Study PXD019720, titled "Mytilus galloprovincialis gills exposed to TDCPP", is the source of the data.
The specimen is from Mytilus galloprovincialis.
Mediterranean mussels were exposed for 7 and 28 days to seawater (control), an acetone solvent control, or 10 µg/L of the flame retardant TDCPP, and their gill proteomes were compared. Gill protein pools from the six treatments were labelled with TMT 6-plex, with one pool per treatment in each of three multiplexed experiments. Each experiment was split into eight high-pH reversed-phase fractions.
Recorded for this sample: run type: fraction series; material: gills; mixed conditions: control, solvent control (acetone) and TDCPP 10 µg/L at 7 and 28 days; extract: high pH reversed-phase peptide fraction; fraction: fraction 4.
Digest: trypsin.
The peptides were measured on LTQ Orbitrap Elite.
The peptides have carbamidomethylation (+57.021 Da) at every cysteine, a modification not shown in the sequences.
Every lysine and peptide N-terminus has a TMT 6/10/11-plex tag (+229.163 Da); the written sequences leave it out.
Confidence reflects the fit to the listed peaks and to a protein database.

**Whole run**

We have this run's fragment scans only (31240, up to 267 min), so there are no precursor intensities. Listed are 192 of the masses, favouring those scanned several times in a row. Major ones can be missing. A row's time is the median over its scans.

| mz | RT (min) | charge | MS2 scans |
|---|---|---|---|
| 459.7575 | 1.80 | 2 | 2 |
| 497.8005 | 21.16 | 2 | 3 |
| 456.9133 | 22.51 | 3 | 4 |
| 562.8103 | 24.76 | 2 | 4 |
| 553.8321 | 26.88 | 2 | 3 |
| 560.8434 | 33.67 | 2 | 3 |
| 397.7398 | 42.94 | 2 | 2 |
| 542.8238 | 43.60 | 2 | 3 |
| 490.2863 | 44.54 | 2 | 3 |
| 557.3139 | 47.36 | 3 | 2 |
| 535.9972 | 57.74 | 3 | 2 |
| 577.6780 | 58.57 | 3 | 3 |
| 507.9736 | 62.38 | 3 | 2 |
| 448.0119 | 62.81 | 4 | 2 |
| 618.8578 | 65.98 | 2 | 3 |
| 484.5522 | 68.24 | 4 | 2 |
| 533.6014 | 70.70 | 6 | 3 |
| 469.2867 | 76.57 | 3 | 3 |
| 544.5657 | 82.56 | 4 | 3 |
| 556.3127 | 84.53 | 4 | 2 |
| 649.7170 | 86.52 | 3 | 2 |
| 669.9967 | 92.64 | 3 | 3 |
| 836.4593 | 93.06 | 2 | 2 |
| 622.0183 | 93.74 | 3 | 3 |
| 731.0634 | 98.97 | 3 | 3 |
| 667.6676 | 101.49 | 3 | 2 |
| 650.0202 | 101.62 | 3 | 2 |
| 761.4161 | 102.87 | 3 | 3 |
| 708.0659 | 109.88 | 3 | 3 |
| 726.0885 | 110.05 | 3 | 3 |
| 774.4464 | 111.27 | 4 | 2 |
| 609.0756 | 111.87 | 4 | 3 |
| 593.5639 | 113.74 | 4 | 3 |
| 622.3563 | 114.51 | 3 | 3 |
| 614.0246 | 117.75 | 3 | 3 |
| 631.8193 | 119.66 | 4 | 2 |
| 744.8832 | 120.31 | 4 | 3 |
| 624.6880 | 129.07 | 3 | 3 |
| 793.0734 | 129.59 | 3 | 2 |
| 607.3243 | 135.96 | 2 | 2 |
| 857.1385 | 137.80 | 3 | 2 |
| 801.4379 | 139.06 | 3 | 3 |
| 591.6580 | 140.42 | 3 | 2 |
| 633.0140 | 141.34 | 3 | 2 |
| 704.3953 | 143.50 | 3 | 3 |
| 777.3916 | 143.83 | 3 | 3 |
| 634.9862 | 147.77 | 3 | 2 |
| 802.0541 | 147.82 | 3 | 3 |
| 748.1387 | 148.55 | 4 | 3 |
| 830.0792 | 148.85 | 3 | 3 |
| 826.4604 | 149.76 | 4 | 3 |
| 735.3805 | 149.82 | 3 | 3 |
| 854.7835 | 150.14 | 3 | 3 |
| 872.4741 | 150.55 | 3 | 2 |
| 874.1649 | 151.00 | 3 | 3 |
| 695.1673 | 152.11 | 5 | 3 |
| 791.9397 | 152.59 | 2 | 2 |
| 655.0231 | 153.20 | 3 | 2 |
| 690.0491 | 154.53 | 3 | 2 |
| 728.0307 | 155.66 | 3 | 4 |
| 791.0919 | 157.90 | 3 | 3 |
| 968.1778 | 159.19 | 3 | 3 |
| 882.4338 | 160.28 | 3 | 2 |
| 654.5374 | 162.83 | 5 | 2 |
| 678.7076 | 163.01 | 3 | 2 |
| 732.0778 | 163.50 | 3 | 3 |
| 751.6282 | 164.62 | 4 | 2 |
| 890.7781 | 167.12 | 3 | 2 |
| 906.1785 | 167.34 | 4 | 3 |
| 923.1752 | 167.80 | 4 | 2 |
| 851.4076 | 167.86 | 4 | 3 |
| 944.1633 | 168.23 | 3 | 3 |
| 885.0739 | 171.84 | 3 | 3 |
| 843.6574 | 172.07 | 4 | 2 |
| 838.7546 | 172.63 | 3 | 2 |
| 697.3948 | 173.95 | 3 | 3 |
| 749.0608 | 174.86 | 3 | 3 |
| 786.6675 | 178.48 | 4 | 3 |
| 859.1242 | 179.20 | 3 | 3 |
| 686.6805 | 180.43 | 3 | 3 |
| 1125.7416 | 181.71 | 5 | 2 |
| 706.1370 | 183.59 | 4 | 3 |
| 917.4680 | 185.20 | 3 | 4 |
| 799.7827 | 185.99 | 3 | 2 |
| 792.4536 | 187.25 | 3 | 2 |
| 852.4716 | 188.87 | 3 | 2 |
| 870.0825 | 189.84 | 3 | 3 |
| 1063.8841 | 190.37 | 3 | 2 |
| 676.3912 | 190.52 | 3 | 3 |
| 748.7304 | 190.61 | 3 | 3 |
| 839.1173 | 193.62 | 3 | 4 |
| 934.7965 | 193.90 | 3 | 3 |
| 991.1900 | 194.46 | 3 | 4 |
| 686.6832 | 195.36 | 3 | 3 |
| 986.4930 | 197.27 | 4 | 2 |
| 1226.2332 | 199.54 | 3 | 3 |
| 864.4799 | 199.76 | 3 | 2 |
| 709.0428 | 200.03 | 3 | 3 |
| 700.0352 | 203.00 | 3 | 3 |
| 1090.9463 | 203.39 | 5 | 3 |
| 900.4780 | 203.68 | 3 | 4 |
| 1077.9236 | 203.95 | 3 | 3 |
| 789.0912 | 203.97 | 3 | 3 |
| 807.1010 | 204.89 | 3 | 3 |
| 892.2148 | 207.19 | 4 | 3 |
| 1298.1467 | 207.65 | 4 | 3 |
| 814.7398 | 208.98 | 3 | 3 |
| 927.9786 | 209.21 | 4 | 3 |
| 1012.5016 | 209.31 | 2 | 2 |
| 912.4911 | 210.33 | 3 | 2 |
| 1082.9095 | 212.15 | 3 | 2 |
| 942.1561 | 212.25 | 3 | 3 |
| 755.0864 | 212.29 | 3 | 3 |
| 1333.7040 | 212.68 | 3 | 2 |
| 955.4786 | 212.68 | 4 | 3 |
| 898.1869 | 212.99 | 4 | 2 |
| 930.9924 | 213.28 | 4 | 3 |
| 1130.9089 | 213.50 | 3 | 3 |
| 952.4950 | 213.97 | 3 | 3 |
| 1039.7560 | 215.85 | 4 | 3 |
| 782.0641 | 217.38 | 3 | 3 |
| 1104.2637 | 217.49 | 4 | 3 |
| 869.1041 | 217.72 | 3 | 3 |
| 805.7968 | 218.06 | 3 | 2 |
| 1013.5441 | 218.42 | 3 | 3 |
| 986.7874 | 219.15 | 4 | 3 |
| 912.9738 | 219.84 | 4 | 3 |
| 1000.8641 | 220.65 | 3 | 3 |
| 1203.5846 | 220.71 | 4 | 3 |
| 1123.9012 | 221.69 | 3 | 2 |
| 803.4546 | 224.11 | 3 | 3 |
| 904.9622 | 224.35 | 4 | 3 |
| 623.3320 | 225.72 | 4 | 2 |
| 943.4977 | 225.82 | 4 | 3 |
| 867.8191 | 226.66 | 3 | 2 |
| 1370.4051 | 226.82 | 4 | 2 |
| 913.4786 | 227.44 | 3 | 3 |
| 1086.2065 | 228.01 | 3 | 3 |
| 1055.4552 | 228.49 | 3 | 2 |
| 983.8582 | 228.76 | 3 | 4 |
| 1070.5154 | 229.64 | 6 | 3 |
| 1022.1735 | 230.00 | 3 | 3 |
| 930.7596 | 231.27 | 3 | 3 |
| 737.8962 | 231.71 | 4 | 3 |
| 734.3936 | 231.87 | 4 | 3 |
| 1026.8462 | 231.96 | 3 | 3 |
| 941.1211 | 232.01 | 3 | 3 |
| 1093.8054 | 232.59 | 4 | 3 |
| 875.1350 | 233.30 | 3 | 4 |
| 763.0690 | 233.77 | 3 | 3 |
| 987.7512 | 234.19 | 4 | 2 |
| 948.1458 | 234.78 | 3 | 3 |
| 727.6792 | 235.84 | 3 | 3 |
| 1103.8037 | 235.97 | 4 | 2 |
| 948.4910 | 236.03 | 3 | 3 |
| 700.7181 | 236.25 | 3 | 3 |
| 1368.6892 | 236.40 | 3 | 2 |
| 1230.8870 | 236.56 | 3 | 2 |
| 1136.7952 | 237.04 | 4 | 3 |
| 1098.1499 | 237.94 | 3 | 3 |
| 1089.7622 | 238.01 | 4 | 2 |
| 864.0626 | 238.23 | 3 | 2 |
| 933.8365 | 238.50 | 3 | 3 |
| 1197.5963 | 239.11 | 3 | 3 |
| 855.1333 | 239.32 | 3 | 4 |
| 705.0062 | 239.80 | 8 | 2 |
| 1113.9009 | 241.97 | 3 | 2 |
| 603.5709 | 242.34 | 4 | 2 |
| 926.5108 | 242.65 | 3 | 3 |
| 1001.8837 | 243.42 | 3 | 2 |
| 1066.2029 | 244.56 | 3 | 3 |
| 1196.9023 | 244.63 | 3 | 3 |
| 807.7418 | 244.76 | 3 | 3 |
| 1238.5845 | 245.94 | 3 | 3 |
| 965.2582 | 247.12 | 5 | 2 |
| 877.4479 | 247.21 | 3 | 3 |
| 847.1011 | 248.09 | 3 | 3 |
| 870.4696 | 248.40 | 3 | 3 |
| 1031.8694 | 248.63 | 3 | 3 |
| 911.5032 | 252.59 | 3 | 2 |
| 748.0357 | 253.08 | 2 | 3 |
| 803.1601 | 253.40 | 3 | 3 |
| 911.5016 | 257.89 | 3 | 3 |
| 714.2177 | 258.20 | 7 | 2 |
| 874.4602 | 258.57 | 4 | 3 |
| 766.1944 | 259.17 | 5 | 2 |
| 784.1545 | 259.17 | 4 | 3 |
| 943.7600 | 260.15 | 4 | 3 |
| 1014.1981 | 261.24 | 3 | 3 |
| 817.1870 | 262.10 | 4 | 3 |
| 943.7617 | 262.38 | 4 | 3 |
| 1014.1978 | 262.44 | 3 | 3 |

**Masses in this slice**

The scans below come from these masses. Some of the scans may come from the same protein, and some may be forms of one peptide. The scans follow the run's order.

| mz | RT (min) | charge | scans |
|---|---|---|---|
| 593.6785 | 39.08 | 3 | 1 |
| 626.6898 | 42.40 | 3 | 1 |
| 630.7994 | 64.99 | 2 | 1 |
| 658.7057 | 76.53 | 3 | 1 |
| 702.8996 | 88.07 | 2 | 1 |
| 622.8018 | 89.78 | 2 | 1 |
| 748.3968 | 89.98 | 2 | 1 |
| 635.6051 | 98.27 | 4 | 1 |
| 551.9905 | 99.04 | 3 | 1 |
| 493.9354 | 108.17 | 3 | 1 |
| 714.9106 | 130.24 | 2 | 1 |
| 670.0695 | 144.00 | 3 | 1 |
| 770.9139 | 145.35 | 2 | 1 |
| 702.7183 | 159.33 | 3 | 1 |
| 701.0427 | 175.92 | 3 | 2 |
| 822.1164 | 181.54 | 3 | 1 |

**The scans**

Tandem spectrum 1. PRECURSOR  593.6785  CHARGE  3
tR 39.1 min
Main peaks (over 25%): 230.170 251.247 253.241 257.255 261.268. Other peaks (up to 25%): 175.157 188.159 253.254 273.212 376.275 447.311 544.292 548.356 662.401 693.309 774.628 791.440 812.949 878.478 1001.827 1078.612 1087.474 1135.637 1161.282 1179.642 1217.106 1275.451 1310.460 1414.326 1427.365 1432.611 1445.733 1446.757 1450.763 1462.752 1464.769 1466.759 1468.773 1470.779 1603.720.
Rank 1: AQDKSENTAK (90%)
Peak annotations:
m/z 376.28: y1 +K
m/z 447.31: y2 +A
m/z 548.36: y3 +T
m/z 662.40: y4 +N
m/z 791.44: y5 +E
m/z 878.48: y6 +S
m/z 544.29: b3 +AQD
m/z 273.21: a1
m/z 230.17: cleaved tag

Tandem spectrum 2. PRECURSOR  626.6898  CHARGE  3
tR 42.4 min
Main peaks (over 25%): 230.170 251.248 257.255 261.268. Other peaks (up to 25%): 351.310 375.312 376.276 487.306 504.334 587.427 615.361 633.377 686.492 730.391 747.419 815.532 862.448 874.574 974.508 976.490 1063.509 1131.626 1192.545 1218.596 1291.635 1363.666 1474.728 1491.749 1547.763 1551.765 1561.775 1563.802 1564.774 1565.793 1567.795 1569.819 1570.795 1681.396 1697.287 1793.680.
Rank 1: KVESNDNEQK (99%)
Peak annotations:
m/z 376.28: y1 +K
m/z 504.33: y2 +Q
m/z 633.38: y3 +E
m/z 747.42: y4 +N
m/z 862.45: y5 +D
m/z 976.49: y6 +N
m/z 1063.51: y7 +S
m/z 1291.64: y9 +VE
m/z 587.43: b1 +K
m/z 686.49: b2 +V
m/z 815.53: b3 +E
m/z 1131.63: b6 +SND
m/z 487.31: y2-NH3
m/z 615.36: y3-H2O
m/z 730.39: y4-NH3
m/z 230.17: cleaved tag

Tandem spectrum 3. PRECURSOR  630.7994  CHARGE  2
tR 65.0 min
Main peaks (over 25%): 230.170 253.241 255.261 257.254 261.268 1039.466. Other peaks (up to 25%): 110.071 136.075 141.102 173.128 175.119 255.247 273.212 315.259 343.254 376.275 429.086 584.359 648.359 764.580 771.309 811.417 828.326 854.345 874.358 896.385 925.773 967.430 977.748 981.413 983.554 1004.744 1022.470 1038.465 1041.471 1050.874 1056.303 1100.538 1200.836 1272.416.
Rank 1: LM[Oxidation]SAYCDR (90%)
Peak annotations:
m/z 175.12: y1 +R
m/z 771.31: y6
m/z 343.25: b1 +L
m/z 648.36: b4 +M[Oxidation]SA
m/z 811.42: b5 +Y
m/z 854.35: y7-CH4SO
m/z 584.36: b4-CH4SO
m/z 315.26: a1
m/z 136.08: imm. Y
m/z 230.17: cleaved tag

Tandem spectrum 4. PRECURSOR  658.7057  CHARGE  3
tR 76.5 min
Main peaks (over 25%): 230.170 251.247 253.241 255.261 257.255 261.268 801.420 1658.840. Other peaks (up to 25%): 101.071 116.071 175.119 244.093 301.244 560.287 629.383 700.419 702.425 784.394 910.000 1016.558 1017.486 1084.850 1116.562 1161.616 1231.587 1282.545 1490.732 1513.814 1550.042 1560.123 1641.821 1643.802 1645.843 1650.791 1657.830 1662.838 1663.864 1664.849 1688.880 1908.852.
Rank 1: VGKDVTDQQLQER (99%)
Peak annotations:
m/z 175.12: y1 +R
m/z 801.42: y6
m/z 1017.49: y8 +TD
m/z 1116.56: y9 +V
m/z 1231.59: y10 +D
m/z 784.39: y6-NH3
m/z 301.24: a1
m/z 101.07: imm. Q
m/z 230.17: cleaved tag

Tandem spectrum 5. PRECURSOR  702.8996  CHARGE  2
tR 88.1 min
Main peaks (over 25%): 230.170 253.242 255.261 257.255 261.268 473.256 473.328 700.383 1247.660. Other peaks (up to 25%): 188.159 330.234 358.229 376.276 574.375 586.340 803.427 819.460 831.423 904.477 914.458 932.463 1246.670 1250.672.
Rank 1: QDLNMTPK (99%)
Peak annotations:
m/z 376.28: y1 +K
m/z 473.33: y2 +P
m/z 574.38: y3 +T
m/z 819.46: y5 +NM
m/z 358.23: b1 +Q
m/z 473.26: b2 +D
m/z 586.34: b3 +L
m/z 700.38: b4 +N
m/z 831.42: b5 +M
m/z 932.46: b6 +T
m/z 914.46: b6-H2O
m/z 330.23: a1
m/z 803.43: a5
m/z 904.48: a6
m/z 230.17: cleaved tag

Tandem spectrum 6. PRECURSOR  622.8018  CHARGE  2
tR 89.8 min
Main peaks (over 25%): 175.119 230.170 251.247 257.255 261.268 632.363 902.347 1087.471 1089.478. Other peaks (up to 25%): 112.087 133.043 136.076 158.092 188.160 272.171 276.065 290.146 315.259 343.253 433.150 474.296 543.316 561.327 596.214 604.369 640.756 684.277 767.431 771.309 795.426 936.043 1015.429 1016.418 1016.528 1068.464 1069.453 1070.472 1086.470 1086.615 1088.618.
Relative to scan 3, the neutral mass is about 16.00 Da lighter. The peaks in common include that scan's b1, y1 and y6. Moved by the same mass: that scan's b4 to 632.36, b5 to 795.43.
Rank 1: LMSAYCDR (99%)
Peak annotations:
m/z 175.12: y1 +R
m/z 290.15: y2 +D
m/z 684.28: y5 +AYC
m/z 771.31: y6 +S
m/z 902.35: y7 +M
m/z 343.25: b1 +L
m/z 474.30: b2 +M
m/z 561.33: b3 +S
m/z 632.36: b4 +A
m/z 795.43: b5 +Y
m/z 158.09: y1-NH3
m/z 433.15: y3-NH3
m/z 596.21: y4-NH3
m/z 543.32: b3-H2O
m/z 315.26: a1
m/z 604.37: a4
m/z 767.43: a5
m/z 112.09: imm. R-NH3
m/z 133.04: imm. C(cam)
m/z 136.08: imm. Y
m/z 230.17: cleaved tag

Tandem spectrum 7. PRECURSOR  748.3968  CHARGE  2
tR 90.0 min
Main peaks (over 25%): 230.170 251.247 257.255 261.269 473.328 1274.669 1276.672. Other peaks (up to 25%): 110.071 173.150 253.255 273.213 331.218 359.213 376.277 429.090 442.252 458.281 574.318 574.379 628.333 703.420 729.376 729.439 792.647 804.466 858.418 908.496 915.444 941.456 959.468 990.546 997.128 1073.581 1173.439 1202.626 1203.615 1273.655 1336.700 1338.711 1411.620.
Rank 1: EM[Oxidation]WTETPK (99%)
Peak annotations:
m/z 376.28: y1 +K
m/z 473.33: y2 +P
m/z 574.38: y3 +T
m/z 703.42: y4 +E
m/z 804.47: y5 +T
m/z 990.55: y6 +W
m/z 359.21: b1 +E
m/z 1073.58: y7-CH4SO
m/z 442.25: b2-CH4SO
m/z 628.33: b3-CH4SO
m/z 729.38: b4-CH4SO
m/z 858.42: b5-CH4SO
m/z 959.47: b6-CH4SO
m/z 331.22: a1
m/z 230.17: cleaved tag

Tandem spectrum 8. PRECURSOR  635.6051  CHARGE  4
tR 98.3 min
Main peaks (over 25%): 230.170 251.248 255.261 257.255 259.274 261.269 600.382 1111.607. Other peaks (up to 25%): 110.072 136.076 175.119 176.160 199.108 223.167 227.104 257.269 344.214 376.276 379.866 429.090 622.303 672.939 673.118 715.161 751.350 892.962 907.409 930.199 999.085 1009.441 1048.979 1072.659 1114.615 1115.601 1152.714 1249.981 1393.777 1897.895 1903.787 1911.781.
Rank 1: NYDEEETKKDIQALR (99%)
Peak annotations:
m/z 175.12: y1 +R
m/z 600.38: y5
m/z 1072.66: y7 +KD
m/z 344.21: b1 +N
m/z 622.30: b3 +YD
m/z 751.35: b4 +E
m/z 1009.44: b6 +EE
m/z 136.08: imm. Y
m/z 230.17: cleaved tag

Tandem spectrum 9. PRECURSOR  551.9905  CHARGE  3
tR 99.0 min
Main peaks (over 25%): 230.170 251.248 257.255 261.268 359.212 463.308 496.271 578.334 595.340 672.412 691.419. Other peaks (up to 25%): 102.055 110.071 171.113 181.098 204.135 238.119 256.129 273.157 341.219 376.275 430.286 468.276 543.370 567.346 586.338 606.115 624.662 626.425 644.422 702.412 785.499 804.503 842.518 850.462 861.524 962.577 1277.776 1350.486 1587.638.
Rank 1: EHVPTGLLDSK (99%)
Peak annotations:
m/z 376.28: y1 +K
m/z 463.31: y2 +S
m/z 578.33: y3 +D
m/z 691.42: y4 +L
m/z 804.50: y5 +L
m/z 861.52: y6 +G
m/z 962.58: y7 +T
m/z 359.21: b1 +E
m/z 496.27: b2 +H
m/z 595.34: b3 +V
m/z 850.46: b6 +PTG
m/z 468.28: a2
m/z 567.35: a3
m/z 171.11: internal-GL
m/z 238.12: internal-PTG-H2O
m/z 256.13: internal-PTG
m/z 102.06: imm. E
m/z 110.07: imm. H
m/z 230.17: cleaved tag

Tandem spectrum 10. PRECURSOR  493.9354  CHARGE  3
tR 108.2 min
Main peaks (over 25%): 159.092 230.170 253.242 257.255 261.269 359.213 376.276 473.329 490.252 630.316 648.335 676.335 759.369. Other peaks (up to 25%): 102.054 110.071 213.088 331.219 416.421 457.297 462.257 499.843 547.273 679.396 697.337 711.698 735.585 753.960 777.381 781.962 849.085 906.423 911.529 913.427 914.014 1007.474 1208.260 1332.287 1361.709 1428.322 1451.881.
Against scan 7, the neutral mass is about 15.99 Da lighter. Shared peaks include that scan's b1, y1 and y2.
Rank 1: EMWTETPK (99%)
Peak annotations:
m/z 376.28: y1 +K
m/z 473.33: y2 +P
m/z 359.21: b1 +E
m/z 490.25: b2 +M
m/z 676.34: b3 +W
m/z 777.38: b4 +T
m/z 906.42: b5 +E
m/z 1007.47: b6 +T
m/z 759.37: b4-H2O
m/z 331.22: a1
m/z 462.26: a2
m/z 648.34: a3
m/z 102.05: imm. E
m/z 159.09: imm. W
m/z 230.17: cleaved tag

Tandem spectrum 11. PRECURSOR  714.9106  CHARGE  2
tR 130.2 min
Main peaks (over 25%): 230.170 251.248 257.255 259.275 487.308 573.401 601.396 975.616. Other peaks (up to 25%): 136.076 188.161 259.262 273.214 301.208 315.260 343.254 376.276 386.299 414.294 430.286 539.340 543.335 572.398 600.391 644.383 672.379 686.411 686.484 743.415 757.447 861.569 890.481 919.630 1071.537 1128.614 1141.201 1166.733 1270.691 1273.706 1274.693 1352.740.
Rank 1: ALEEAFYK (90%)
Peak annotations:
m/z 376.28: y1 +K
m/z 539.34: y2 +Y
m/z 686.41: y3 +F
m/z 757.45: y4 +A
m/z 1128.61: y7 +LEE
m/z 301.21: b1 +A
m/z 414.29: b2 +L
m/z 543.34: b3 +E
m/z 672.38: b4 +E
m/z 743.42: b5 +A
m/z 890.48: b6 +F
m/z 273.21: a1
m/z 386.30: a2
m/z 644.38: a4
m/z 136.08: imm. Y
m/z 230.17: cleaved tag

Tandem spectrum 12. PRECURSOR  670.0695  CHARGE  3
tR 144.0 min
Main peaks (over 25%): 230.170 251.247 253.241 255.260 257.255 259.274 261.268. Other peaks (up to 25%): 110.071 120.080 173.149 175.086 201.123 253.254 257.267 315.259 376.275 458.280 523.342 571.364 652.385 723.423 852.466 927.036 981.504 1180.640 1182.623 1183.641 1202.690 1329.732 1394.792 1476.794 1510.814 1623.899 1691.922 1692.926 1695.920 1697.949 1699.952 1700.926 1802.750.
Rank 1: IDIVKEEAEFK (90%)
Peak annotations:
m/z 376.28: y1 +K
m/z 523.34: y2 +F
m/z 652.39: y3 +E
m/z 723.42: y4 +A
m/z 852.47: y5 +E
m/z 981.50: y6 +E
m/z 458.28: b2 +ID
m/z 571.36: b3 +I
m/z 315.26: a1
m/z 120.08: imm. F
m/z 230.17: cleaved tag

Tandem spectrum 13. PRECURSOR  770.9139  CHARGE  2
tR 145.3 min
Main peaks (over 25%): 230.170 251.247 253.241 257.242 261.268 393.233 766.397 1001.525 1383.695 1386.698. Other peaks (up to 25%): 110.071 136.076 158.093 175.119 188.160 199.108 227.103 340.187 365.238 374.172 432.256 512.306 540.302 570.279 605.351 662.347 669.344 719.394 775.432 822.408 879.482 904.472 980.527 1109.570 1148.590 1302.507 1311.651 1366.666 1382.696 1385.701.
Rank 1: YFPEITEVASR (99%)
Peak annotations:
m/z 175.12: y1 +R
m/z 432.26: y4 +VAS
m/z 662.35: y6 +TE
m/z 775.43: y7 +I
m/z 904.47: y8 +E
m/z 1001.53: y9 +P
m/z 1148.59: y10 +F
m/z 393.23: b1 +Y
m/z 540.30: b2 +F
m/z 766.40: b4 +PE
m/z 879.48: b5 +I
m/z 980.53: b6 +T
m/z 1109.57: b7 +E
m/z 158.09: y1-NH3
m/z 365.24: a1
m/z 512.31: a2
m/z 340.19: internal-PEI
m/z 374.17: internal-FPE
m/z 570.28: internal-PEITE
m/z 669.34: internal-PEITEV
m/z 136.08: imm. Y
m/z 230.17: cleaved tag

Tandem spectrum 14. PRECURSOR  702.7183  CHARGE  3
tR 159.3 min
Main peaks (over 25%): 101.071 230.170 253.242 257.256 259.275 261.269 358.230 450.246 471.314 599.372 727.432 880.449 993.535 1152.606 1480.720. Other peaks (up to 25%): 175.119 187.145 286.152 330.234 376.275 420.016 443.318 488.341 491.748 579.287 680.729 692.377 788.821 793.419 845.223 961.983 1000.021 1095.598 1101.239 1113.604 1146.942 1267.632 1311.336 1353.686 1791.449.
Rank 1: QLQQIDGTLSTIEFQR (99%)
Peak annotations:
m/z 175.12: y1 +R
m/z 450.25: y3 +FQ
m/z 579.29: y4 +E
m/z 692.38: y5 +I
m/z 793.42: y6 +T
m/z 880.45: y7 +S
m/z 993.54: y8 +L
m/z 358.23: b1 +Q
m/z 471.31: b2 +L
m/z 599.37: b3 +Q
m/z 727.43: b4 +Q
m/z 1113.60: b8
m/z 286.15: y2-NH3
m/z 1095.60: b8-H2O
m/z 330.23: a1
m/z 443.32: a2
m/z 101.07: imm. Q
m/z 230.17: cleaved tag

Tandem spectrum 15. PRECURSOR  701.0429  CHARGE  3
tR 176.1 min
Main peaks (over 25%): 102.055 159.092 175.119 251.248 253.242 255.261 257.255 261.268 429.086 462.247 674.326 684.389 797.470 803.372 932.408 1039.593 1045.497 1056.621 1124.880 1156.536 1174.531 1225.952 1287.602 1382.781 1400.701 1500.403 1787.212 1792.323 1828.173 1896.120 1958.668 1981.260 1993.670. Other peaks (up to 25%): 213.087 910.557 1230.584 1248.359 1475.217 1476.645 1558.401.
Rank 1: SIRDLLEIEEPDWTR (99%)
Peak annotations:
m/z 175.12: y1 +R
m/z 462.25: y3 +WT
m/z 674.33: y5 +PD
m/z 803.37: y6 +E
m/z 932.41: y7 +E
m/z 1045.50: y8 +I
m/z 1174.53: y9 +E
m/z 1287.60: y10 +L
m/z 1400.70: y11 +L
m/z 1056.62: b7
m/z 1156.54: y9-H2O
m/z 684.39: b4-NH3
m/z 797.47: b5-NH3
m/z 910.56: b6-NH3
m/z 1039.59: b7-NH3
m/z 213.09: internal-PD
m/z 102.06: imm. E
m/z 159.09: imm. W

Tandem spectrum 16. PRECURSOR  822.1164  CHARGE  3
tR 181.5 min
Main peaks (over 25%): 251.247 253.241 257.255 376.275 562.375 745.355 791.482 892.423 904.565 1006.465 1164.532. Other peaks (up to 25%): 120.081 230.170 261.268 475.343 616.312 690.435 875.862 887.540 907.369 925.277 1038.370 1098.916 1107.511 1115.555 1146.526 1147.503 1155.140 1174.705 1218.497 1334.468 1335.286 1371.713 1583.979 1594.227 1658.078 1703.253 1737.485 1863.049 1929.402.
Rank 1: EQEEFNTGPLSVLTQSVK (99%)
Peak annotations:
m/z 376.28: y1 +K
m/z 475.34: y2 +V
m/z 562.38: y3 +S
m/z 690.44: y4 +Q
m/z 791.48: y5 +T
m/z 904.57: y6 +L
m/z 616.31: b3 +EQE
m/z 745.36: b4 +E
m/z 892.42: b5 +F
m/z 1006.47: b6 +N
m/z 1107.51: b7 +T
m/z 1164.53: b8 +G
m/z 887.54: y6-NH3
m/z 1146.53: b8-H2O
m/z 1147.50: b8-NH3
m/z 120.08: imm. F
m/z 230.17: cleaved tag

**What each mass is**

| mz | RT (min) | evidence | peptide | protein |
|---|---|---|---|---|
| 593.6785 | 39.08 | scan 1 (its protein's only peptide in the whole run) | AQDKSENTAK | dynamin GTPase (A0A8B6FL00) (rests on one peptide) |
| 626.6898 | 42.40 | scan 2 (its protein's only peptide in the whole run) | KVESNDNEQK | Uncharacterized protein (A0A8B6D1E0) (rests on one peptide) |
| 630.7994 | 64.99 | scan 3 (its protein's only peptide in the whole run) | LM[Oxidation]SAYCDR | Small ubiquitin-related modifier (A0A8B6BTU3) (rests on one peptide) |
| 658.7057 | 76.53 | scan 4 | VGKDVTDQQLQER | long-chain-fatty-acid--CoA ligase (A0A8B6BSQ7) |
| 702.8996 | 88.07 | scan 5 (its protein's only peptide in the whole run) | QDLNMTPK | Transgelin (Q966V3) (rests on one peptide) |
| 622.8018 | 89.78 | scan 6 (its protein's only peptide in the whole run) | LMSAYCDR | Small ubiquitin-related modifier (A0A8B6BTU3) (rests on one peptide) |
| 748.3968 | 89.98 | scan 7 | EM[Oxidation]WTETPK | Small nuclear ribonucleoprotein Sm D2 (A0A8B6F648) |
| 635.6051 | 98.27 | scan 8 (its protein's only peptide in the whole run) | NYDEEETKKDIQALR | Enolase-phosphatase E1 (A0A8B6D901) (rests on one peptide) |
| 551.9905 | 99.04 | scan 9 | EHVPTGLLDSK | TROVE domain-containing protein (A0A3L5TT78) |
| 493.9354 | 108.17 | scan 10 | EMWTETPK | Small nuclear ribonucleoprotein Sm D2 (A0A8B6F648) |
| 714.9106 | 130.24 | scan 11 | ALEEAFYK | TROVE domain-containing protein (A0A3L5TT78) |
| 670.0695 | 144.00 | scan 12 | IDIVKEEAEFK | Malate dehydrogenase, cytoplasmic (A0A8B6C578) |
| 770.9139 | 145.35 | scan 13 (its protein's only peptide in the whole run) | YFPEITEVASR | DNA helicase MCM9 (A0A8B6C0A4) (rests on one peptide) |
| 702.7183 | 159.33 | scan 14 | QLQQIDGTLSTIEFQR | Charged multivesicular body protein 4 (A0A8B6C563) |
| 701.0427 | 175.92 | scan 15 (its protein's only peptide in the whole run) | SIRDLLEIEEPDWTR | SAM domain-containing protein (A0A8B6E3H3) (rests on one peptide) |
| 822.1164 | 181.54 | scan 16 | EQEEFNTGPLSVLTQSVK | Small nuclear ribonucleoprotein Sm D2 (A0A8B6F648) |

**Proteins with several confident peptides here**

- Scans 7, 10 and 16: 2 peptides of Small nuclear ribonucleoprotein Sm D2 (MGAL_10B054381, A0A8B6F648). These scans cover residues 21-38 and 73-80 of its 119 residues.
- Scans 9 and 11: 2 peptides of TROVE domain-containing protein (AM593_04239, A0A3L5TT78). These scans cover residues 275-285 and 371-378 of its 559 residues.